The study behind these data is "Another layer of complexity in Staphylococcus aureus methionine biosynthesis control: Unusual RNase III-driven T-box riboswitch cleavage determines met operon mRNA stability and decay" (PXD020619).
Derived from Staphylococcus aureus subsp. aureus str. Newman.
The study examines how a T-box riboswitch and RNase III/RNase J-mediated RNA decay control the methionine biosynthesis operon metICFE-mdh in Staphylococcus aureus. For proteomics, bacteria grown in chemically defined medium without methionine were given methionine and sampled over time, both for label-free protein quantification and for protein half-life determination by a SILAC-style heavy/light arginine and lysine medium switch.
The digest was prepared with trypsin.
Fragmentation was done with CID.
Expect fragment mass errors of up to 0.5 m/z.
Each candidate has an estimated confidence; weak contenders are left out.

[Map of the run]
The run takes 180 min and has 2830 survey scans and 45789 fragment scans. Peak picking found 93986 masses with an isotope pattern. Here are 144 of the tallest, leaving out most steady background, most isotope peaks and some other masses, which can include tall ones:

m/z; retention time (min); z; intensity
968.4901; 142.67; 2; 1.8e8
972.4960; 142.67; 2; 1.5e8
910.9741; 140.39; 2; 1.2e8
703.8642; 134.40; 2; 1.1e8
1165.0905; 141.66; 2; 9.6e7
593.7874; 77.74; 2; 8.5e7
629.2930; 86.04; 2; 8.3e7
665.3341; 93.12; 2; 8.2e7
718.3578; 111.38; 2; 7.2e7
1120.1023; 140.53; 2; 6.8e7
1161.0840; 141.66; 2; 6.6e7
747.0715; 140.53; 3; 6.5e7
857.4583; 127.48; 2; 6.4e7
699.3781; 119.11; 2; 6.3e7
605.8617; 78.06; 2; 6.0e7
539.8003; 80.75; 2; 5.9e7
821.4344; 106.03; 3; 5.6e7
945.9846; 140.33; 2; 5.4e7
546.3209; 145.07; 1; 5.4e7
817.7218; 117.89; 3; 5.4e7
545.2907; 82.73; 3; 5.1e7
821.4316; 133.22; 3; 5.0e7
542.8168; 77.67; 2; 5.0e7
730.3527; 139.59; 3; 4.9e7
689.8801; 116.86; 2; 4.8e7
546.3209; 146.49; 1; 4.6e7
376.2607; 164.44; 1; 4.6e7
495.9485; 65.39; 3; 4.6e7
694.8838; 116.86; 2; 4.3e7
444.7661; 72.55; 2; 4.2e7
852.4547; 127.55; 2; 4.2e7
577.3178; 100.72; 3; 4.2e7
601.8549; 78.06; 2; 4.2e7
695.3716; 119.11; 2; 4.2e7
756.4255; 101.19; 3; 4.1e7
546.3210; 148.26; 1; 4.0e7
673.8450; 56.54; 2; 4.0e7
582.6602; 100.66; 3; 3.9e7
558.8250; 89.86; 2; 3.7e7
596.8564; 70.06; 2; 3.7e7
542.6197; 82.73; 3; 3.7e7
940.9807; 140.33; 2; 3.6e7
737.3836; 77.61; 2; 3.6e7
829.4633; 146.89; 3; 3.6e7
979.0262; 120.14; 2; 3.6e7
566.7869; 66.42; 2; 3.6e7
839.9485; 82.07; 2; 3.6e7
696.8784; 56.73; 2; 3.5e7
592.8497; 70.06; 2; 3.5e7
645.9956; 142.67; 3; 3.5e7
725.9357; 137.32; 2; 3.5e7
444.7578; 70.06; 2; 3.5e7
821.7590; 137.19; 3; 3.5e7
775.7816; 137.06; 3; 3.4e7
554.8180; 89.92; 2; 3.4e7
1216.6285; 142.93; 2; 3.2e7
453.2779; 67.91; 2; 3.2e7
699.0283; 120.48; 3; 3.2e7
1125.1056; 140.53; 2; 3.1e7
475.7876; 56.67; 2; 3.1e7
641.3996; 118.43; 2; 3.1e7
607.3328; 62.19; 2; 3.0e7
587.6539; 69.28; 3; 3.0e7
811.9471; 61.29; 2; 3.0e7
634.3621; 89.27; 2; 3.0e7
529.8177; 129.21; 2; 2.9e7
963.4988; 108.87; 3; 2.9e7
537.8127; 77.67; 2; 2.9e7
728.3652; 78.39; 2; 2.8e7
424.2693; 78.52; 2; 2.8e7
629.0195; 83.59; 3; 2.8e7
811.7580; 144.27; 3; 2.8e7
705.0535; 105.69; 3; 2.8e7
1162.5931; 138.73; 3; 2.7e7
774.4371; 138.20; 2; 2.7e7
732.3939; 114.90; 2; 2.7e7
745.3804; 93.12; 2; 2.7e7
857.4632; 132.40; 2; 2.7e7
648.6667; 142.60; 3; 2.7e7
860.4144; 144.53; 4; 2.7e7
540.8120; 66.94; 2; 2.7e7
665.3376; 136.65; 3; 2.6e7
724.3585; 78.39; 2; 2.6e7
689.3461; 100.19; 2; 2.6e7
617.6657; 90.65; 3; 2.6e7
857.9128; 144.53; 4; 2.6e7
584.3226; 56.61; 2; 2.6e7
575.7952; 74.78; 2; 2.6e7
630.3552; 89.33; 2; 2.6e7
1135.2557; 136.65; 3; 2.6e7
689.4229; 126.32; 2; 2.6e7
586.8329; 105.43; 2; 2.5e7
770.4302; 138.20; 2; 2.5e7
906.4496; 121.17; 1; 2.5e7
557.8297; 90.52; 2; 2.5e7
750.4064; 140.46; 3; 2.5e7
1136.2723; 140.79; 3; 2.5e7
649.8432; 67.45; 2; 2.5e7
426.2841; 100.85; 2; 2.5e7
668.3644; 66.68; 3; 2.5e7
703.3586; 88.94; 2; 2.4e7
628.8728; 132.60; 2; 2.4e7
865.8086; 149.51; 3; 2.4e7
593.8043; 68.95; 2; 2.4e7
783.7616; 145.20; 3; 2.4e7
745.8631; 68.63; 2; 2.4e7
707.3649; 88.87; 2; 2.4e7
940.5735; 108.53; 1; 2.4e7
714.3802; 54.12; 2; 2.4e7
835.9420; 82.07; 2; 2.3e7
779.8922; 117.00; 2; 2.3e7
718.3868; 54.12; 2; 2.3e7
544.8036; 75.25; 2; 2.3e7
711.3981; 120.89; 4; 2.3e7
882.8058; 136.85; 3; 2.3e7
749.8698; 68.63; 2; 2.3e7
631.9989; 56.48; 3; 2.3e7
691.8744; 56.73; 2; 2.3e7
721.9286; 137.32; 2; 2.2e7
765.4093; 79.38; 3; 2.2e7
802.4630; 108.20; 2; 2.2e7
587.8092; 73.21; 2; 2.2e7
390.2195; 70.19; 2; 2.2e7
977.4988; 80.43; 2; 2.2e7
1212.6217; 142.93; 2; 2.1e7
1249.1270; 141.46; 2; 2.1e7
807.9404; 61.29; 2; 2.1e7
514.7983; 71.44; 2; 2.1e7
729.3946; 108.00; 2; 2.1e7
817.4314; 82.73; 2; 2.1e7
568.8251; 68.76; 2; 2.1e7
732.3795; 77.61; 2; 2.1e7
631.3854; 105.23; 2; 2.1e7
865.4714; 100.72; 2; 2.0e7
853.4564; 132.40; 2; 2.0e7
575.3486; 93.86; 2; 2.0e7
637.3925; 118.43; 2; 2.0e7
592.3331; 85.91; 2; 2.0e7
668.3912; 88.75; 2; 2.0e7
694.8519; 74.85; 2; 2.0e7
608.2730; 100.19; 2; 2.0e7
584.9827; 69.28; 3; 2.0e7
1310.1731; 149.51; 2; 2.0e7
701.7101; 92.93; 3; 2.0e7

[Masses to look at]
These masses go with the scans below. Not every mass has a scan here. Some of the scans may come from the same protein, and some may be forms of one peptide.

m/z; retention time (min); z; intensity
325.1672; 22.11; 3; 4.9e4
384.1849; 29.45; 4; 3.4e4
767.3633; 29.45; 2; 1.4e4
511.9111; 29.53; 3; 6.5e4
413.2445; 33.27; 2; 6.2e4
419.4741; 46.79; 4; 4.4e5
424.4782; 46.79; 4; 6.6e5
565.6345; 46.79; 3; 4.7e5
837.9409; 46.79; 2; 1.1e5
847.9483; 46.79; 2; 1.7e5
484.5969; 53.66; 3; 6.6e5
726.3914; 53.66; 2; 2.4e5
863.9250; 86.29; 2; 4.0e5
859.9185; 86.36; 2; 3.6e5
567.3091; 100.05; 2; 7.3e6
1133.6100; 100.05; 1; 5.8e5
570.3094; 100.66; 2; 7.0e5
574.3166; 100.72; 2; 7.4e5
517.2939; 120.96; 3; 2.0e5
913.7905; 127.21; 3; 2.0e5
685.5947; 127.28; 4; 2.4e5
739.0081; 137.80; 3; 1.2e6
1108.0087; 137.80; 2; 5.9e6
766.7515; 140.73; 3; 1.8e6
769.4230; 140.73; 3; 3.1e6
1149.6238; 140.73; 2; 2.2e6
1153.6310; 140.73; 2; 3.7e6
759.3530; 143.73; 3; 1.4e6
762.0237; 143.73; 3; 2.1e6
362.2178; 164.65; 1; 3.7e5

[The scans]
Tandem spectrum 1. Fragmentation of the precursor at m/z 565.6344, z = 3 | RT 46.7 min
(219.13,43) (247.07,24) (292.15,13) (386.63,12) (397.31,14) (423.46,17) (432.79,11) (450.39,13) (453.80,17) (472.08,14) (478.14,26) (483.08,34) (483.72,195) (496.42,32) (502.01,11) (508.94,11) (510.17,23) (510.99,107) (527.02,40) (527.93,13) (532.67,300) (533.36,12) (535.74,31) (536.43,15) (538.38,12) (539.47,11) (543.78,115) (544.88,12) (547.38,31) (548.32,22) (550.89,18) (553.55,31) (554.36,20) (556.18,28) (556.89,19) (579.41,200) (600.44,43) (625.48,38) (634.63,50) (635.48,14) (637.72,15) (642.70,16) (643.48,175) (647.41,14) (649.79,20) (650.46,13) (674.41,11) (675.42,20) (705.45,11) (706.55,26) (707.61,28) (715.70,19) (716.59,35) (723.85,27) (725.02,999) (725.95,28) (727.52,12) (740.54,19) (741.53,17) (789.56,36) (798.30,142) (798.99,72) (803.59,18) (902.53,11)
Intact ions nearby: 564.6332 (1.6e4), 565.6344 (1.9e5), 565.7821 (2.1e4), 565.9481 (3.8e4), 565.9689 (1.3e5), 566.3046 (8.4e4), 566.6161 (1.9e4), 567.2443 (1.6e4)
Identified fragments:
y4+ 496.42
y5+ +E 625.48
y8++ +NR[+10.0083]D 510.99
y9++ +H 579.41
y10++ +Q 643.48
y11++ +Y 725.02
y11+++ 483.72
y12++ +F 798.30
y12+++ 532.67
b2+ +VF 247.07
b8++ 535.74
b9++ +E 600.44
b10++ +V 649.79
b11++ +I 706.55
a2+ 219.13
Call: VFYQHNR[+10.0083]DEVIVR[+10.0083] - 0.99
Protein: DNA-directed RNA polymerase subunit epsilon (rpoY, Q931U1)

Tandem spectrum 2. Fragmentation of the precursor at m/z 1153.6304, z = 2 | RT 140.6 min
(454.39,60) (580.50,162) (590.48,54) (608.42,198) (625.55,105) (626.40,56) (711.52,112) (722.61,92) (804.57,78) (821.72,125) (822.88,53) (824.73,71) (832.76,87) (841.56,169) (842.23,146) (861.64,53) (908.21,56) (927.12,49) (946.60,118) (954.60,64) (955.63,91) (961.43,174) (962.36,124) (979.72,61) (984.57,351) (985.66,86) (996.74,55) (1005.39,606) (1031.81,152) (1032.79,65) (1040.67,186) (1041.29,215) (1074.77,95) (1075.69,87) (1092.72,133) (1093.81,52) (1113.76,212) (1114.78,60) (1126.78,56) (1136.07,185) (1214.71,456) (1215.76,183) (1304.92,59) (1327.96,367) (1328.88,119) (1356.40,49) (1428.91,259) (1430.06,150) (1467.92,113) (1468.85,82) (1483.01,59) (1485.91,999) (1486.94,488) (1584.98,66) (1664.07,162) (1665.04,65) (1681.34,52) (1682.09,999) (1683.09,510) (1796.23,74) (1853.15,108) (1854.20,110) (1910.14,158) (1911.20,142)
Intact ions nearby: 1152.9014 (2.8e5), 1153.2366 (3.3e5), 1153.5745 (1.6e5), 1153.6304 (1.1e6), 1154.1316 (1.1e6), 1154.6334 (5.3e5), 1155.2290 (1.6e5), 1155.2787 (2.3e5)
Identified fragments:
y6+ 711.52
y7+ +L 824.73
y8+ +C[+57.0215] 984.57
y9+ +E 1113.76
y10+ +T 1214.71
y11+ +L 1327.96
y12+ +T 1428.91
y13+ +G 1485.91
y14+ +V 1584.98
y15+ +P 1682.09
y15++ 841.56
y16+ +N 1796.23
y17+ +G 1853.15
y17++ 927.12
y18+ +G 1910.14
y18++ 955.63
y19++ +V 1005.39
y20++ +A 1040.67
b7+ 625.55
b8+ +P 722.61
b9+ +V 821.72
b11+ +GT 979.72
b12+ +L 1092.72
b15+ +TEC[+57.0215] 1483.01
y13-H2O+ 1467.92
y15-H2O+ 1664.07
y15-H2O++ 832.76
y18-H2O++ 946.60
y20-H2O++ 1031.81
b7-NH3+ 608.42
b9-NH3+ 804.57
b10-NH3+ 861.64
b12-H2O+ 1074.77
b14-H2O+ 1304.92
b7+ 13C 626.40
b9+ 13C 822.88
y8+ 13C 985.66
b12+ 13C 1093.81
y9+ 13C 1114.78
y10+ 13C 1215.76
y11+ 13C 1328.88
y12+ 13C 1430.06
y13+ 13C 1486.94
y15+ 13C 1683.09
y17+ 13C 1854.20
y18+ 13C 1911.20
Call: ILAVGGNPVGTLTEC[+57.0215]LEQSIVK[+8.0142] - 0.99
Protein: Ferritin/DPS domain-containing protein (NWMN_2043, A0A0H3KI14)

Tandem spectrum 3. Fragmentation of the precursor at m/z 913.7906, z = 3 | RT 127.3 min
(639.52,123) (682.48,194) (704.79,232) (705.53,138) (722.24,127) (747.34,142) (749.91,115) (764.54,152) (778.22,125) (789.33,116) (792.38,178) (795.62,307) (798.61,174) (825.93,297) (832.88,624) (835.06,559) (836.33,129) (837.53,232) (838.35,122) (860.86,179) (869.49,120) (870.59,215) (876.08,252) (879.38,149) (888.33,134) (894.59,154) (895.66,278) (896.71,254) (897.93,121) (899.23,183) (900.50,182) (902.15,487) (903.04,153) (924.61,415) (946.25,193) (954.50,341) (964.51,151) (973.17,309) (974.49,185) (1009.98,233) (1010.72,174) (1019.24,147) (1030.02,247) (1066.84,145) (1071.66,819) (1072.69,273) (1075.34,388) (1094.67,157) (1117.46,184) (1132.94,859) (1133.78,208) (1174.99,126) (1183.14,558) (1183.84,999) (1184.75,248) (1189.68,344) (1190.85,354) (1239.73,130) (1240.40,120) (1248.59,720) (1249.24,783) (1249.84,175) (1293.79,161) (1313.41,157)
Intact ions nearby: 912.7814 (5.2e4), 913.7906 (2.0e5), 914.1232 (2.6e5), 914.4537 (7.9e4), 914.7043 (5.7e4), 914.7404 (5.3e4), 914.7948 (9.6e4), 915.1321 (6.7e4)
Identified fragments:
y6+ 682.48
y7+ +I 795.62
y8+ +E 924.61
y9+ +F 1071.66
y10+ +L 1184.75
y16++ 954.50
y18++ +LQ 1075.34
y19++ +D 1132.94
y20++ +T 1183.14
y21++ +M 1248.59
y21+++ 832.88
y22++ +E 1313.41
b14++ 835.06
b16++ +FE 973.17
y9+ 13C 1072.69
Call: NEMTDLQSTHK[+8.0142]DFLFEIEEVGIK[+8.0142] - 0.99
Protein: GTP cyclohydrolase FolE2 (folE2, A6QEL9)

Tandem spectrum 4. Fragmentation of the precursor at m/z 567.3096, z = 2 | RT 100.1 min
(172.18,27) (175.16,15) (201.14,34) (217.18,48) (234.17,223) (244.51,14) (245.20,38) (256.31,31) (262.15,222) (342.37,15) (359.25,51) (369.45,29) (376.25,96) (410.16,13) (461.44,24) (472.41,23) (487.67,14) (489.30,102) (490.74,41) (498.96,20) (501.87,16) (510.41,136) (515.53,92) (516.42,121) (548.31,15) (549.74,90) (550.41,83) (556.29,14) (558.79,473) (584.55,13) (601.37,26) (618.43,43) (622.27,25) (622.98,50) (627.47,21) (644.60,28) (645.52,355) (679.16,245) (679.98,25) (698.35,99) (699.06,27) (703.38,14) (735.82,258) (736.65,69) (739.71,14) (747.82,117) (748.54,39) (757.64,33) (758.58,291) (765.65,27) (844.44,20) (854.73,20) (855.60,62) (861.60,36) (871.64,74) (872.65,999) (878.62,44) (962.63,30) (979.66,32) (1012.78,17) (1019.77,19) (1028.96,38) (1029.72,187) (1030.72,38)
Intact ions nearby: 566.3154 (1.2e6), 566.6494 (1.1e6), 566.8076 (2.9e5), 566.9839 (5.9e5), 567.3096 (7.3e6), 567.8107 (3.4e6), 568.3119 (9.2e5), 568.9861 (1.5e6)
Identified fragments:
y2+ +TK[+8.0142] 256.31
y3+ +I 369.45
y4+ +F 516.42
y5+ +E 645.52
y6+ +I 758.58
y7+ +N 872.65
y8++ +F 510.41
b2+ +NF 262.15
b3+ +N 376.25
b4+ +I 489.30
b5+ +E 618.43
b6+ +F 765.65
b7+ +I 878.62
b8+ +T 979.66
y5-H2O+ 627.47
y7-NH3+ 855.60
b2-NH3+ 245.20
b3-NH3+ 359.25
b4-NH3+ 472.41
b5-NH3+ 601.37
b6-NH3+ 748.54
b7-NH3+ 861.60
b8-NH3+ 962.63
a2+ 234.17
a4+ 461.44
prec-H2O++ 558.79
Call: NFNIEFITK[+8.0142] - 0.99
Protein: DNA-directed RNA polymerase subunit epsilon (rpoY, Q931U1)

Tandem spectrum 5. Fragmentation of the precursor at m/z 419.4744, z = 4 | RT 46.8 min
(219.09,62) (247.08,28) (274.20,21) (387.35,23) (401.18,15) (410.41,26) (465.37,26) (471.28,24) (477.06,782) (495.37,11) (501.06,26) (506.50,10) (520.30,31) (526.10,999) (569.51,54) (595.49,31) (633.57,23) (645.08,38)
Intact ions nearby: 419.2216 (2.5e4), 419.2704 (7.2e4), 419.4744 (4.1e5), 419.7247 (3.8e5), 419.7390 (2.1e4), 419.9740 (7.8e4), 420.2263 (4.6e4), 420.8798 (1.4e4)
Against scan 1, the neutral mass is about 20.01 Da lighter. Recurring here: scan 1's b2+. Shifted by that mass, divided by the ion's charge: that scan's y9++ to 569.51, y10++ to 633.57, y11+++ to 477.06, y12+++ to 526.10.
Identified fragments:
y2+ +VR 274.20
y3+ +I 387.35
y9++ 569.51
y10++ +Q 633.57
y11+++ +Y 477.06
y12+++ +F 526.10
b2+ +VF 247.08
b3+ +Y 410.41
b9++ 595.49
b10++ +V 645.08
a2+ 219.09
Call: VFYQHNRDEVIVR - 0.99
Protein: DNA-directed RNA polymerase subunit epsilon (rpoY, Q931U1)

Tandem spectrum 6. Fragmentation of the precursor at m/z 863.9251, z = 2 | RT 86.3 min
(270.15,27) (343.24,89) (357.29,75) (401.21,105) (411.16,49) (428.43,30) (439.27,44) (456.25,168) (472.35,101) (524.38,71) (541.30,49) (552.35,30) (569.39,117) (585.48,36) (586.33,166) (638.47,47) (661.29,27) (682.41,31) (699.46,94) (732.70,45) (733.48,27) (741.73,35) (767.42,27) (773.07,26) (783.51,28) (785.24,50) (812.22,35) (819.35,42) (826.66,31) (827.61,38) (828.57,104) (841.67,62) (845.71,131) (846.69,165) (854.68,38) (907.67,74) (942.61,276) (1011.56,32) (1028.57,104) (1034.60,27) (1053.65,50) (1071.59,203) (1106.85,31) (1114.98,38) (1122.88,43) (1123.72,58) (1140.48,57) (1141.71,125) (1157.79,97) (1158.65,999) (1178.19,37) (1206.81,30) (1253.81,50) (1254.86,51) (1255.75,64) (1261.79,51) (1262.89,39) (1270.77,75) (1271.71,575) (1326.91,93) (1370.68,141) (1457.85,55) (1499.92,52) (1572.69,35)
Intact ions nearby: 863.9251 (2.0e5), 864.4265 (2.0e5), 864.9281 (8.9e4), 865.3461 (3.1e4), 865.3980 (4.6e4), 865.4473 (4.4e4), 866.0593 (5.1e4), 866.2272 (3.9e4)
Identified fragments:
y2+ +DK[+8.0142] 270.15
y3+ +M 401.21
y4+ +A 472.35
y5+ +N 586.33
y6+ +L 699.46
y7+ +E 828.57
y8+ +N 942.61
y9+ +E 1071.59
y10+ +S 1158.65
y11+ +L 1271.71
y12+ +V 1370.68
y13+ +E 1499.92
b3+ +INE 357.29
b4+ +V 456.25
b5+ +L 569.39
b9+ 1028.57
b10+ +L 1141.71
b11+ +N 1255.75
b12+ +A 1326.91
b13+ +M 1457.85
b14+ +D 1572.69
y6-NH3+ 682.41
y9-H2O+ 1053.65
y11-H2O+ 1253.81
b4-NH3+ 439.27
b5-NH3+ 552.35
b6-H2O+ 638.47
b7-H2O+ 767.42
b9-NH3+ 1011.56
b10-H2O+ 1123.72
a4+ 428.43
Call: INEVLSENELNAMDK[+8.0142] - 0.99
Protein: Methionyl-tRNA formyltransferase (fmt, A0A380DYN4)

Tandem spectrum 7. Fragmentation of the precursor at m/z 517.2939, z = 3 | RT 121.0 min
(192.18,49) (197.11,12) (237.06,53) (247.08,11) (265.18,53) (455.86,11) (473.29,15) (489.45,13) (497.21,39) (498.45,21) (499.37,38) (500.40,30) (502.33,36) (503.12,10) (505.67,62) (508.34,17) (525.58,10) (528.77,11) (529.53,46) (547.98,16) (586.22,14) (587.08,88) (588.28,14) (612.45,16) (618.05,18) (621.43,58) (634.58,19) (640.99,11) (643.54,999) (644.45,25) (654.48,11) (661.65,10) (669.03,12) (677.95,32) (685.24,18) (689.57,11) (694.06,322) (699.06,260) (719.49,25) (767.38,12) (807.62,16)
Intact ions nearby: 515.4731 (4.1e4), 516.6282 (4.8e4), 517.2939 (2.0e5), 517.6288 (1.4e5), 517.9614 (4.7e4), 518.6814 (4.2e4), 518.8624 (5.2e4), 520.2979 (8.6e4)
Identified fragments:
y8++ 529.53
y9++ +D 587.08
y10++ +L 643.54
y11++ +T 694.06
b2+ +YT 265.18
Call: YTLDFYLK[+8.0142]PFVK[+8.0142] - 0.99
Protein: Methionyl-tRNA formyltransferase (fmt, A0A380DYN4)

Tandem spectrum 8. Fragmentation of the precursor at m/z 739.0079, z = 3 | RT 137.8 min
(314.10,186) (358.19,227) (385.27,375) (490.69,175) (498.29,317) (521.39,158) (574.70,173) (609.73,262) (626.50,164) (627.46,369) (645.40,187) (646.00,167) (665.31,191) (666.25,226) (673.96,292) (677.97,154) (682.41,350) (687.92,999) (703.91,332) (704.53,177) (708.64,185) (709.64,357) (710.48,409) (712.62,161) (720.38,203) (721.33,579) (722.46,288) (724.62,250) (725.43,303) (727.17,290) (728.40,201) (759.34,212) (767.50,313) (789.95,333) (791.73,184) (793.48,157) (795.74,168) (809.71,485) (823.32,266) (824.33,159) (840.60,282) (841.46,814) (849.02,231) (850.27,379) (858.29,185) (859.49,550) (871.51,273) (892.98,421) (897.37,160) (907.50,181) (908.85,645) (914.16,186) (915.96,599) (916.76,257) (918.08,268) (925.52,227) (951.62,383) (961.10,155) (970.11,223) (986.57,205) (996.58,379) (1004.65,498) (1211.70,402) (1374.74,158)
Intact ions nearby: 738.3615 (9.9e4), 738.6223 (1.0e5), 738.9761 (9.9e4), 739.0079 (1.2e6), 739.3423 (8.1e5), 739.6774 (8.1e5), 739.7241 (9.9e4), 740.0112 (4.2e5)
Identified fragments:
y3+ +AER[+10.0083] 385.27
y4+ +L 498.29
y5+ +E 627.46
y7+ +VD 841.46
y8+ +Y 1004.65
y11++ +ASQ 646.00
y12++ +E 710.48
y13++ +N 767.50
y14++ +Y 849.02
y16++ +EL 970.11
b5+ 682.41
b7+ +NE 925.52
b8+ +A 996.58
b10+ +SQ 1211.70
b11+ +Y 1374.74
b11++ 687.92
b14++ +VDE 859.49
b15++ +L 915.96
b16++ +A 951.62
y6-NH3+ 725.43
y8-H2O+ 986.57
y16-H2O++ 961.10
Call: FEELYNEASQYVDELAER[+10.0083] - 0.99
Protein: Ferritin/DPS domain-containing protein (NWMN_2043, A0A0H3KI14)

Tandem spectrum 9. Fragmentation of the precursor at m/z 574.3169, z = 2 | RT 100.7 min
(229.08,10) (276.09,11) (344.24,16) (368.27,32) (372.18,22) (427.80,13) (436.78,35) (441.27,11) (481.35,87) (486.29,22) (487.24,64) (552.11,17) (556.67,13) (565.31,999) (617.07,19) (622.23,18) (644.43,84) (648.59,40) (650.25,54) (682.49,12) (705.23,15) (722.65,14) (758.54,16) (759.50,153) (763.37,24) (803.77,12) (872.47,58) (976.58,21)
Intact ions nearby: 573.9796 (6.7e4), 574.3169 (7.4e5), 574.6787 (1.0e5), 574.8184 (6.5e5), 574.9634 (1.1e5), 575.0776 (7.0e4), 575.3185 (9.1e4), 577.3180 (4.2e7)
Identified fragments:
y3+ +NVK[+8.0142] 368.27
y4+ +L 481.35
y5+ +Y 644.43
y6+ +D 759.50
y7+ +I 872.47
y7++ 436.78
b3-NH3+ 372.18
b4-H2O+ 486.29
b4-NH3+ 487.24
b5-NH3+ 650.25
b6-NH3+ 763.37
b8-NH3+ 976.58
prec-H2O++ 565.31
Call: QFIDYLNVK[+8.0142] - 0.99
Protein: Acid sugar phosphatase (nagD, Q99VE8)

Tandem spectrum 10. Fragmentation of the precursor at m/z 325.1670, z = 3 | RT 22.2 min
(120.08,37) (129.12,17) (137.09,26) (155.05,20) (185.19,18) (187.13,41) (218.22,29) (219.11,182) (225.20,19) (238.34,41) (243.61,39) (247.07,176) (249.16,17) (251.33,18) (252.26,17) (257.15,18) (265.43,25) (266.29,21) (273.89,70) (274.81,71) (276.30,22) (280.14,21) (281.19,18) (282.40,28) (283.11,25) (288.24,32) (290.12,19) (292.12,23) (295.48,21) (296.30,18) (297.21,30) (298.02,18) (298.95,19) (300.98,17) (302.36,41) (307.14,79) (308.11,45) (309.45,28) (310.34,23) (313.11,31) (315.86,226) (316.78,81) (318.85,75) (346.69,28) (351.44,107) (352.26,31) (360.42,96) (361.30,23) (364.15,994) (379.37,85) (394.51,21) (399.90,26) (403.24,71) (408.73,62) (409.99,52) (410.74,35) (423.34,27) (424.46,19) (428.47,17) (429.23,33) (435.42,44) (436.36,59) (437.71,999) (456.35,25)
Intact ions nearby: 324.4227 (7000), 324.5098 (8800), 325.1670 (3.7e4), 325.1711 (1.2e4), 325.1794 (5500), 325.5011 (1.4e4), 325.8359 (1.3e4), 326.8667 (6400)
Against scan 1, the neutral mass is about 721.40 Da lighter. The peaks in common include scan 1's b2+. Shifted by that mass, divided by the ion's charge: that scan's y11++ to 364.15 (y5++ here), y12++ to 437.71 (y6++ here).
Identified fragments:
y5++ 364.15
y6++ +F 437.71
b2+ +VF 247.07
a2+ 219.11
immonium F 120.08
Call: VFYQHNR[+10.0083] - 0.98
Protein: DNA-directed RNA polymerase subunit epsilon (rpoY, Q931U1)

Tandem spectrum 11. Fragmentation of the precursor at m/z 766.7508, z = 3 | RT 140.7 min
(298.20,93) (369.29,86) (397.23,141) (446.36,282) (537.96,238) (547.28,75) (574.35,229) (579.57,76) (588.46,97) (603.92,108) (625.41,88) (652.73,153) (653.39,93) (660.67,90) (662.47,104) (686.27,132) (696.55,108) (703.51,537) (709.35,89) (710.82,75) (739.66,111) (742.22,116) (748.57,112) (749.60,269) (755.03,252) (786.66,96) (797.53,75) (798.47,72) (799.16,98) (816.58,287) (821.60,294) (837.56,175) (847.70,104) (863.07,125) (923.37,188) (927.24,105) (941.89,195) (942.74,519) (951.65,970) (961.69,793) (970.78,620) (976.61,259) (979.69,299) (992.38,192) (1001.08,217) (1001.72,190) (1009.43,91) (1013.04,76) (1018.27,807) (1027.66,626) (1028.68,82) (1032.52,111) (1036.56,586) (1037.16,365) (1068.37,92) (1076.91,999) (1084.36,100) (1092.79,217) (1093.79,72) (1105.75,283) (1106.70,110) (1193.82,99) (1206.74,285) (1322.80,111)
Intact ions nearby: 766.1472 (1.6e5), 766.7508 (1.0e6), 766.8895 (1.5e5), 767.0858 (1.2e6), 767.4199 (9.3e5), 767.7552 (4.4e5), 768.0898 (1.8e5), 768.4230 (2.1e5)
Relative to scan 2, this peptide measures about 8.02 Da lighter. Shared peaks include that scan's b7+, b9+, b11+ and b12+. Moved by the same mass: that scan's y6+ to 703.51, y7+ to 816.58, y8+ to 976.61, y9+ to 1105.75, y10+ to 1206.74.
Identified fragments:
y4+ 446.36
y5+ +Q 574.35
y6+ +E 703.51
y7+ +L 816.58
y8+ +C[+57.0215] 976.61
y9+ +E 1105.75
y10+ +T 1206.74
y10++ 603.92
y11++ +L 660.67
y12++ +T 710.82
y13++ +G 739.66
y15++ +PV 837.56
y17++ +GN 923.37
y18++ +G 951.65
y19++ +V 1001.08
y20++ +A 1036.56
b3+ +ILA 298.20
b7+ 625.41
b9+ +PV 821.60
b11+ +GT 979.69
b12+ +L 1092.79
b12++ 547.28
b13+ +T 1193.82
b14+ +E 1322.80
b15++ +C[+57.0215] 742.22
b17++ +LE 863.07
b18++ +Q 927.24
b19++ +S 970.78
b21++ +IV 1076.91
y18-H2O++ 942.74
y21-H2O++ 1084.36
b12-H2O++ 537.96
b13-H2O++ 588.46
b20-H2O++ 1018.27
b19-H2O++ or b11-H2O+ 961.69
b12+ 13C 1093.79
y9+ 13C 1106.70
Call: ILAVGGNPVGTLTEC[+57.0215]LEQSIVK - 0.99
Protein: Ferritin/DPS domain-containing protein (NWMN_2043, A0A0H3KI14)

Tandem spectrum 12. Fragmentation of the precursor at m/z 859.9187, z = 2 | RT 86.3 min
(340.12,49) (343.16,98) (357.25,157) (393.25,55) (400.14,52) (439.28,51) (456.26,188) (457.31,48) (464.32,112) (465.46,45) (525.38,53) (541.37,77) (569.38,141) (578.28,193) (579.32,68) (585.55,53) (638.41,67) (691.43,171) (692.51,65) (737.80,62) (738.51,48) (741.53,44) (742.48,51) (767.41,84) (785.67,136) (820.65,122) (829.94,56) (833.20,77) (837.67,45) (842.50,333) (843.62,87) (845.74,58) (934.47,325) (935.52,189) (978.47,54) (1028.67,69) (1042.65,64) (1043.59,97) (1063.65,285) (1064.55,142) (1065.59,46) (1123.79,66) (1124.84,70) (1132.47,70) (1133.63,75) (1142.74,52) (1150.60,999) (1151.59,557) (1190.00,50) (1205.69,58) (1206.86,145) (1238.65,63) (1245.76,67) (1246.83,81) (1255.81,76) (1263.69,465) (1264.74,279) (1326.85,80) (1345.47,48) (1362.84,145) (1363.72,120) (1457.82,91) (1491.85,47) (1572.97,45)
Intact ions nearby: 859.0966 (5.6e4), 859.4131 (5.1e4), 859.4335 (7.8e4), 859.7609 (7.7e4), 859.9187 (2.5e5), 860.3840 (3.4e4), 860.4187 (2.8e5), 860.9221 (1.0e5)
Relative to scan 6, the neutral mass is about 8.01 Da lighter. Shared peaks include that scan's b3+, b4+, b5+, b9+, b11+, b12+ and b13+. Moved by the same mass: scan 6's y3+ to 393.25, y4+ to 464.32, y5+ to 578.28, y6+ to 691.43, y7+ to 820.65.
Identified fragments:
y3+ +MDK 393.25
y4+ +A 464.32
y5+ +N 578.28
y6+ +L 691.43
y7+ +E 820.65
y8+ +N 934.47
y9+ +E 1063.65
y10+ +S 1150.60
y11+ +L 1263.69
y12+ +V 1362.84
y13+ +E 1491.85
b3+ +INE 357.25
b4+ +V 456.26
b5+ +L 569.38
b7+ +SE 785.67
b9+ +NE 1028.67
b11+ +LN 1255.81
b12+ +A 1326.85
b13+ +M 1457.82
y10-NH3+ 1133.63
y11-H2O+ 1245.76
b3-NH3+ 340.12
b4-NH3+ 439.28
b6-H2O+ 638.41
b7-H2O+ 767.41
b10-H2O+ 1123.79
b11-NH3+ 1238.65
a5+ 541.37
b4+ 13C 457.31
y4+ 13C 465.46
y5+ 13C 579.32
y6+ 13C 692.51
y8+ 13C 935.52
y9+ 13C 1064.55
y10+ 13C 1151.59
y11+ 13C 1264.74
y12+ 13C 1363.72
Call: INEVLSENELNAMDK - 0.99
Protein: Methionyl-tRNA formyltransferase (fmt, A0A380DYN4)

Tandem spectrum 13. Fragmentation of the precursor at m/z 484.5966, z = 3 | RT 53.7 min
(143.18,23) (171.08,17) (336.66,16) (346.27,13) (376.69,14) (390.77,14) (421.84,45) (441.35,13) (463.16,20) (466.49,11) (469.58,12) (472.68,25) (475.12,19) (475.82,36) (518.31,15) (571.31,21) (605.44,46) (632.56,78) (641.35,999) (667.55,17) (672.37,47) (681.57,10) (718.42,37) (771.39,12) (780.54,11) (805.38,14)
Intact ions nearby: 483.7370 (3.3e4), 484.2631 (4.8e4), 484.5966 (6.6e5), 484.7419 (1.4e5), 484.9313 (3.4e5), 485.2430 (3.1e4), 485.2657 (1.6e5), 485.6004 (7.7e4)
Identified fragments:
y5+ 571.31
y6+ +T 672.37
y7+ +V 771.39
y11++ 641.35
y11-H2O++ 632.56
a2+ 143.18
Call: GIPHLYVTNNSTK[+8.0142] - 0.90
Protein: Acid sugar phosphatase (nagD, Q99VE8)

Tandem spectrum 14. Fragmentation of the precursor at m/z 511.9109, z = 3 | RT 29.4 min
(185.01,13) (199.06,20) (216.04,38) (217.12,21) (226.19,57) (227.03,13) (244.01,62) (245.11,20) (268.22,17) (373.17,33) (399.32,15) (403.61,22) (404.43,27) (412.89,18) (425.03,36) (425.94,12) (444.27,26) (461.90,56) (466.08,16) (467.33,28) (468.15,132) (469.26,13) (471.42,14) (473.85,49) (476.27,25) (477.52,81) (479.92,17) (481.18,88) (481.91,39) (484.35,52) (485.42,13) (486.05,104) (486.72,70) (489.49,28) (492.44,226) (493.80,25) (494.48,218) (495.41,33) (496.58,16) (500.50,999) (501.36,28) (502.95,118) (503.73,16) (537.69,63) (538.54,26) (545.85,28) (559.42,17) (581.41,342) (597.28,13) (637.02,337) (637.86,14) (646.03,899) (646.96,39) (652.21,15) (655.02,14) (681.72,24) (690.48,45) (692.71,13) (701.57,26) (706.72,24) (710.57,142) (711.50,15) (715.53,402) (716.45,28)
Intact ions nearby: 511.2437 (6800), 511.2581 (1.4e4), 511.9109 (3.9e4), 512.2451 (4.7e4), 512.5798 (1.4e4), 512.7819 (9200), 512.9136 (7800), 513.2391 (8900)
Identified fragments:
y4+ 444.27
y8++ 481.18
y11++ +ESI 646.03
y12++ +E 710.57
b2+ +NE 244.01
b9++ 545.85
b12++ +AFA 690.48
y11-H2O++ 637.02
y12-H2O+++ 468.15
a2+ 216.04
y10++ or b10++ 581.41
Call: NEESIHQHDAFAK[+8.0142] - 0.99
Protein: GTP cyclohydrolase FolE2 (folE2, A6QEL9)

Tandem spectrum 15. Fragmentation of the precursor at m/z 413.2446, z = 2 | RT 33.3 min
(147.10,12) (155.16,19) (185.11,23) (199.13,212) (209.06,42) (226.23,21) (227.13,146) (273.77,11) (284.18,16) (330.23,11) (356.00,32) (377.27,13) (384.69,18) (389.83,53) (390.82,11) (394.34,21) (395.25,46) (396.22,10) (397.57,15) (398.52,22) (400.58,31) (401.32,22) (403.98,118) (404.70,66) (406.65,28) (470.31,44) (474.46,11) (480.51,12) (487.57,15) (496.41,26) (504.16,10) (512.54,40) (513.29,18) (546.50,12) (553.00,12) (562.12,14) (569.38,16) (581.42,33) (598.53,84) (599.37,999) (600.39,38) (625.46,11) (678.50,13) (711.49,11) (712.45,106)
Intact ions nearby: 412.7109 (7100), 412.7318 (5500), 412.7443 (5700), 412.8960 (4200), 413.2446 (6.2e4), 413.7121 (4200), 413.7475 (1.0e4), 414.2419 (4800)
Identified fragments:
y4+ 470.31
y5+ +E 599.37
y6+ +I 712.45
b2+ +II 227.13
y5-H2O+ 581.42
b2-H2O+ 209.06
a2+ 199.13
prec-H2O++ 403.98
y5+ 13C 600.39
Call: IIESVEK[+8.0142] - 0.99
Protein: GTP cyclohydrolase FolE2 (folE2, A6QEL9)

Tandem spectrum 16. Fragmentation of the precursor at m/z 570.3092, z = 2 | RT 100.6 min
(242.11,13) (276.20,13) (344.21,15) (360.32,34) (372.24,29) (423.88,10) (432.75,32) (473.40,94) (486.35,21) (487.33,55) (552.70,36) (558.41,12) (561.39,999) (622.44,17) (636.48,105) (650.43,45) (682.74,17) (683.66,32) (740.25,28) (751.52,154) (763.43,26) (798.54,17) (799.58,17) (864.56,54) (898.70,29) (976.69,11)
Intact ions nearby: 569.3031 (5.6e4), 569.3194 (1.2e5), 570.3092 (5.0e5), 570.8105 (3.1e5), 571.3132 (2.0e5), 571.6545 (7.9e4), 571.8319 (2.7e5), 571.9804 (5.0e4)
Against scan 9, this peptide measures about 8.02 Da lighter. Shifted by that mass: scan 9's y3+ to 360.32, y4+ to 473.40, y5+ to 636.48, y6+ to 751.52, y7+ to 864.56.
Identified fragments:
y3+ +NVK 360.32
y4+ +L 473.40
y5+ +Y 636.48
y6+ +D 751.52
y7+ +I 864.56
y7++ 432.75
b2+ +QF 276.20
b3-NH3+ 372.24
b4-H2O+ 486.35
b4-NH3+ 487.33
b5-NH3+ 650.43
b6-NH3+ 763.43
prec-H2O++ 561.39
Call: QFIDYLNVK - 0.99
Protein: Acid sugar phosphatase (nagD, Q99VE8)

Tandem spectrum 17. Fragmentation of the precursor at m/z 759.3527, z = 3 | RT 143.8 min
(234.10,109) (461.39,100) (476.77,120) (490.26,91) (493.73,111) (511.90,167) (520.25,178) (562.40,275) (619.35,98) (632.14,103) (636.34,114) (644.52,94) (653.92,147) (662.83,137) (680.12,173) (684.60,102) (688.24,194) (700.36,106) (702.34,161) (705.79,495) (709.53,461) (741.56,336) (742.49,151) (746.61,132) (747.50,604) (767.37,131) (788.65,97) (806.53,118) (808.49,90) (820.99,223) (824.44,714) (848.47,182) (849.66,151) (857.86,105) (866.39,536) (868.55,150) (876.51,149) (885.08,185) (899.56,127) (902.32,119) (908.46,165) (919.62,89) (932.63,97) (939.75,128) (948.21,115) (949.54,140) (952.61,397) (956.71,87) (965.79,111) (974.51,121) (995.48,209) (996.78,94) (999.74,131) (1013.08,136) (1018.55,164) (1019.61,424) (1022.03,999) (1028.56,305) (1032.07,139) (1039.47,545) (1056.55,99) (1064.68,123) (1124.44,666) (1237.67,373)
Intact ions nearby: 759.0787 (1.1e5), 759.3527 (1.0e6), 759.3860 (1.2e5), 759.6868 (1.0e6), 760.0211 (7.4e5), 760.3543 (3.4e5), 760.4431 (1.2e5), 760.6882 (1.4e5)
Identified fragments:
y2+ +SK 234.10
y4+ +NI 461.39
y5+ +T 562.40
y6+ +F 709.53
y7+ +D 824.44
y8+ +Q 952.61
y8++ 476.77
y9+ +S 1039.47
y12++ +EEL 705.79
y14++ +MV 820.99
y15++ +Q 885.08
y16++ +E 949.54
y18++ +SA 1028.56
b6+ 636.34
b7+ +M 767.37
b8+ +V 866.39
b9+ +E 995.48
b10+ +E 1124.44
b11+ +L 1237.67
b12++ +S 662.83
b15++ +QDF 857.86
b16++ +T 908.46
b17++ +N 965.79
b18++ +I 1022.03
y7-H2O+ 806.53
b5-H2O+ 490.26
b8-H2O+ 848.47
b12-H2O++ 653.92
b16-H2O++ 899.56
b17-H2O++ 956.71
b18-H2O++ 1013.08
b19-H2O++ 1056.55
b11++ or b6-NH3+ 619.35
Call: GYSAEQMVEELSQDFTNISK - 0.99
Protein: Ferritin/DPS domain-containing protein (NWMN_2043, A0A0H3KI14)

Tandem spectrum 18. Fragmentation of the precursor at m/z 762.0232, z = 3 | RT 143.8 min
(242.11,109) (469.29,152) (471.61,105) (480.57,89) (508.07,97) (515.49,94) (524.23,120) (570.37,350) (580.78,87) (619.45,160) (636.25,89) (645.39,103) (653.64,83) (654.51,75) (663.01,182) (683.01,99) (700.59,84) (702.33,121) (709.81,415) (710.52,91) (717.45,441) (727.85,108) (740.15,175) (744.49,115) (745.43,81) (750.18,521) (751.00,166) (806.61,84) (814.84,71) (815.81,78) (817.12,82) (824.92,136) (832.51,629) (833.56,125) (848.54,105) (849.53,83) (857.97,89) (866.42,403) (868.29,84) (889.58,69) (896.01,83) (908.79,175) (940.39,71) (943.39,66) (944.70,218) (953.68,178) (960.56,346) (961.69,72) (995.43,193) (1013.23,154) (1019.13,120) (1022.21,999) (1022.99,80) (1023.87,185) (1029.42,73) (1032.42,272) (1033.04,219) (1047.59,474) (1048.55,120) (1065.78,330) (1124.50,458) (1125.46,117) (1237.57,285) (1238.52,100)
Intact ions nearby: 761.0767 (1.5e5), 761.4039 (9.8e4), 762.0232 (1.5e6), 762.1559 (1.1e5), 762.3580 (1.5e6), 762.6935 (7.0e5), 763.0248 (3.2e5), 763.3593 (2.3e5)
Compared with scan 17, the neutral mass is about 8.01 Da heavier. Shared peaks include that scan's b6+, b8+, b9+, b10+, b11+, b12++, b15++ and b18++. Moved by the same mass: scan 17's y2+ to 242.11, y4+ to 469.29, y5+ to 570.37, y6+ to 717.45, y7+ to 832.51.
Identified fragments:
y2+ +SK[+8.0142] 242.11
y4+ +NI 469.29
y5+ +T 570.37
y6+ +F 717.45
y7+ +D 832.51
y8+ +Q 960.56
y9+ +S 1047.59
y10++ +L 580.78
y11++ +E 645.39
y12++ +E 709.81
y14++ +MV 824.92
y16++ +EQ 953.68
y18++ +SA 1032.42
b6+ 636.25
b8+ +MV 866.42
b9+ +E 995.43
b10+ +E 1124.50
b11+ +L 1237.57
b11++ 619.45
b12++ +S 663.01
b15++ +QDF 857.97
b18++ +TNI 1022.21
b19++ +S 1065.78
y8-NH3+ 943.39
y9-H2O+ 1029.42
y14-H2O++ 815.81
b18-H2O++ 1013.23
y7+ 13C 833.56
y8+ 13C 961.69
y9+ 13C 1048.55
b10+ 13C 1125.46
b11+ 13C 1238.52
Call: GYSAEQMVEELSQDFTNISK[+8.0142] - 0.99
Protein: Ferritin/DPS domain-containing protein (NWMN_2043, A0A0H3KI14)

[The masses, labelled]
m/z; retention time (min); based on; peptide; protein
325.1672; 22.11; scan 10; VFYQHNR[+10.0083]; rpoY
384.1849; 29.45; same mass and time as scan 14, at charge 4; NEESIHQHDAFAK[+8.0142]; folE2
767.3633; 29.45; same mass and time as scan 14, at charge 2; NEESIHQHDAFAK[+8.0142]; folE2
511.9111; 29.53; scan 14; NEESIHQHDAFAK[+8.0142]; folE2
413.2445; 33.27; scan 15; IIESVEK[+8.0142]; folE2
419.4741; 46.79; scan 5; VFYQHNRDEVIVR; rpoY
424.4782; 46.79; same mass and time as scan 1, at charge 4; VFYQHNR[+10.0083]DEVIVR[+10.0083]; rpoY
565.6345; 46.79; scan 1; VFYQHNR[+10.0083]DEVIVR[+10.0083]; rpoY
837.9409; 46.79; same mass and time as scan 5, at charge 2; VFYQHNRDEVIVR; rpoY
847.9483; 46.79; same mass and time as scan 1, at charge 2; VFYQHNR[+10.0083]DEVIVR[+10.0083]; rpoY
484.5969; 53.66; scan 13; GIPHLYVTNNSTK[+8.0142]; nagD
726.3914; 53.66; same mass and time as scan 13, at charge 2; GIPHLYVTNNSTK[+8.0142]; nagD
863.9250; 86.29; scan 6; INEVLSENELNAMDK[+8.0142]; fmt
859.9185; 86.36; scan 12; INEVLSENELNAMDK; fmt
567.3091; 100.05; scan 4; NFNIEFITK[+8.0142]; rpoY
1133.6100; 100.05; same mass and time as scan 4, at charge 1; NFNIEFITK[+8.0142]; rpoY
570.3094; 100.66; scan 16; QFIDYLNVK; nagD
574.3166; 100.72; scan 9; QFIDYLNVK[+8.0142]; nagD
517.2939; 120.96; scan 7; YTLDFYLK[+8.0142]PFVK[+8.0142]; fmt
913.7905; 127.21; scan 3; NEMTDLQSTHK[+8.0142]DFLFEIEEVGIK[+8.0142]; folE2
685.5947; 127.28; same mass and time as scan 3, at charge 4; NEMTDLQSTHK[+8.0142]DFLFEIEEVGIK[+8.0142]; folE2
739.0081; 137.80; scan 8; FEELYNEASQYVDELAER[+10.0083]; Ferritin/DPS domain-containing protein (A0A0H3KI14)
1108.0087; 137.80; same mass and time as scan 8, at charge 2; FEELYNEASQYVDELAER[+10.0083]; Ferritin/DPS domain-containing protein (A0A0H3KI14)
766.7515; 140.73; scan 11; ILAVGGNPVGTLTEC[+57.0215]LEQSIVK; Ferritin/DPS domain-containing protein (A0A0H3KI14)
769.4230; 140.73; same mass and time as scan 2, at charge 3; ILAVGGNPVGTLTEC[+57.0215]LEQSIVK[+8.0142]; Ferritin/DPS domain-containing protein (A0A0H3KI14)
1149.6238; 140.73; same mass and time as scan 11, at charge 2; ILAVGGNPVGTLTEC[+57.0215]LEQSIVK; Ferritin/DPS domain-containing protein (A0A0H3KI14)
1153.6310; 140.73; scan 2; ILAVGGNPVGTLTEC[+57.0215]LEQSIVK[+8.0142]; Ferritin/DPS domain-containing protein (A0A0H3KI14)
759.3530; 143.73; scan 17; GYSAEQMVEELSQDFTNISK; Ferritin/DPS domain-containing protein (A0A0H3KI14)
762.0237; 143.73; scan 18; GYSAEQMVEELSQDFTNISK[+8.0142]; Ferritin/DPS domain-containing protein (A0A0H3KI14)
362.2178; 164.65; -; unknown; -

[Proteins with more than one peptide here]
- Scans 1, 4, 5 and 10: 3 peptides of DNA-directed RNA polymerase subunit epsilon (rpoY, Q931U1). These scans cover residues 6-18 and 42-50 of its 72 residues.
- Scans 2, 8, 11, 17 and 18: 3 peptides of Ferritin/DPS domain-containing protein (NWMN_2043, A0A0H3KI14). These scans cover residues 44-83 and 88-107 of its 147 residues.
- Scans 3, 14 and 15: 3 peptides of GTP cyclohydrolase FolE2 (folE2, A6QEL9). These scans cover residues 31-53, 88-94 and 275-287 of its 292 residues.
- Scans 6, 7 and 12: 2 peptides of Methionyl-tRNA formyltransferase (fmt, A0A380DYN4). These scans cover residues 337-351 and 366-377 of its 425 residues.
- Scans 9, 13 and 16: 2 peptides of Acid sugar phosphatase (nagD, Q99VE8). These scans cover residues 27-48 of its 259 residues.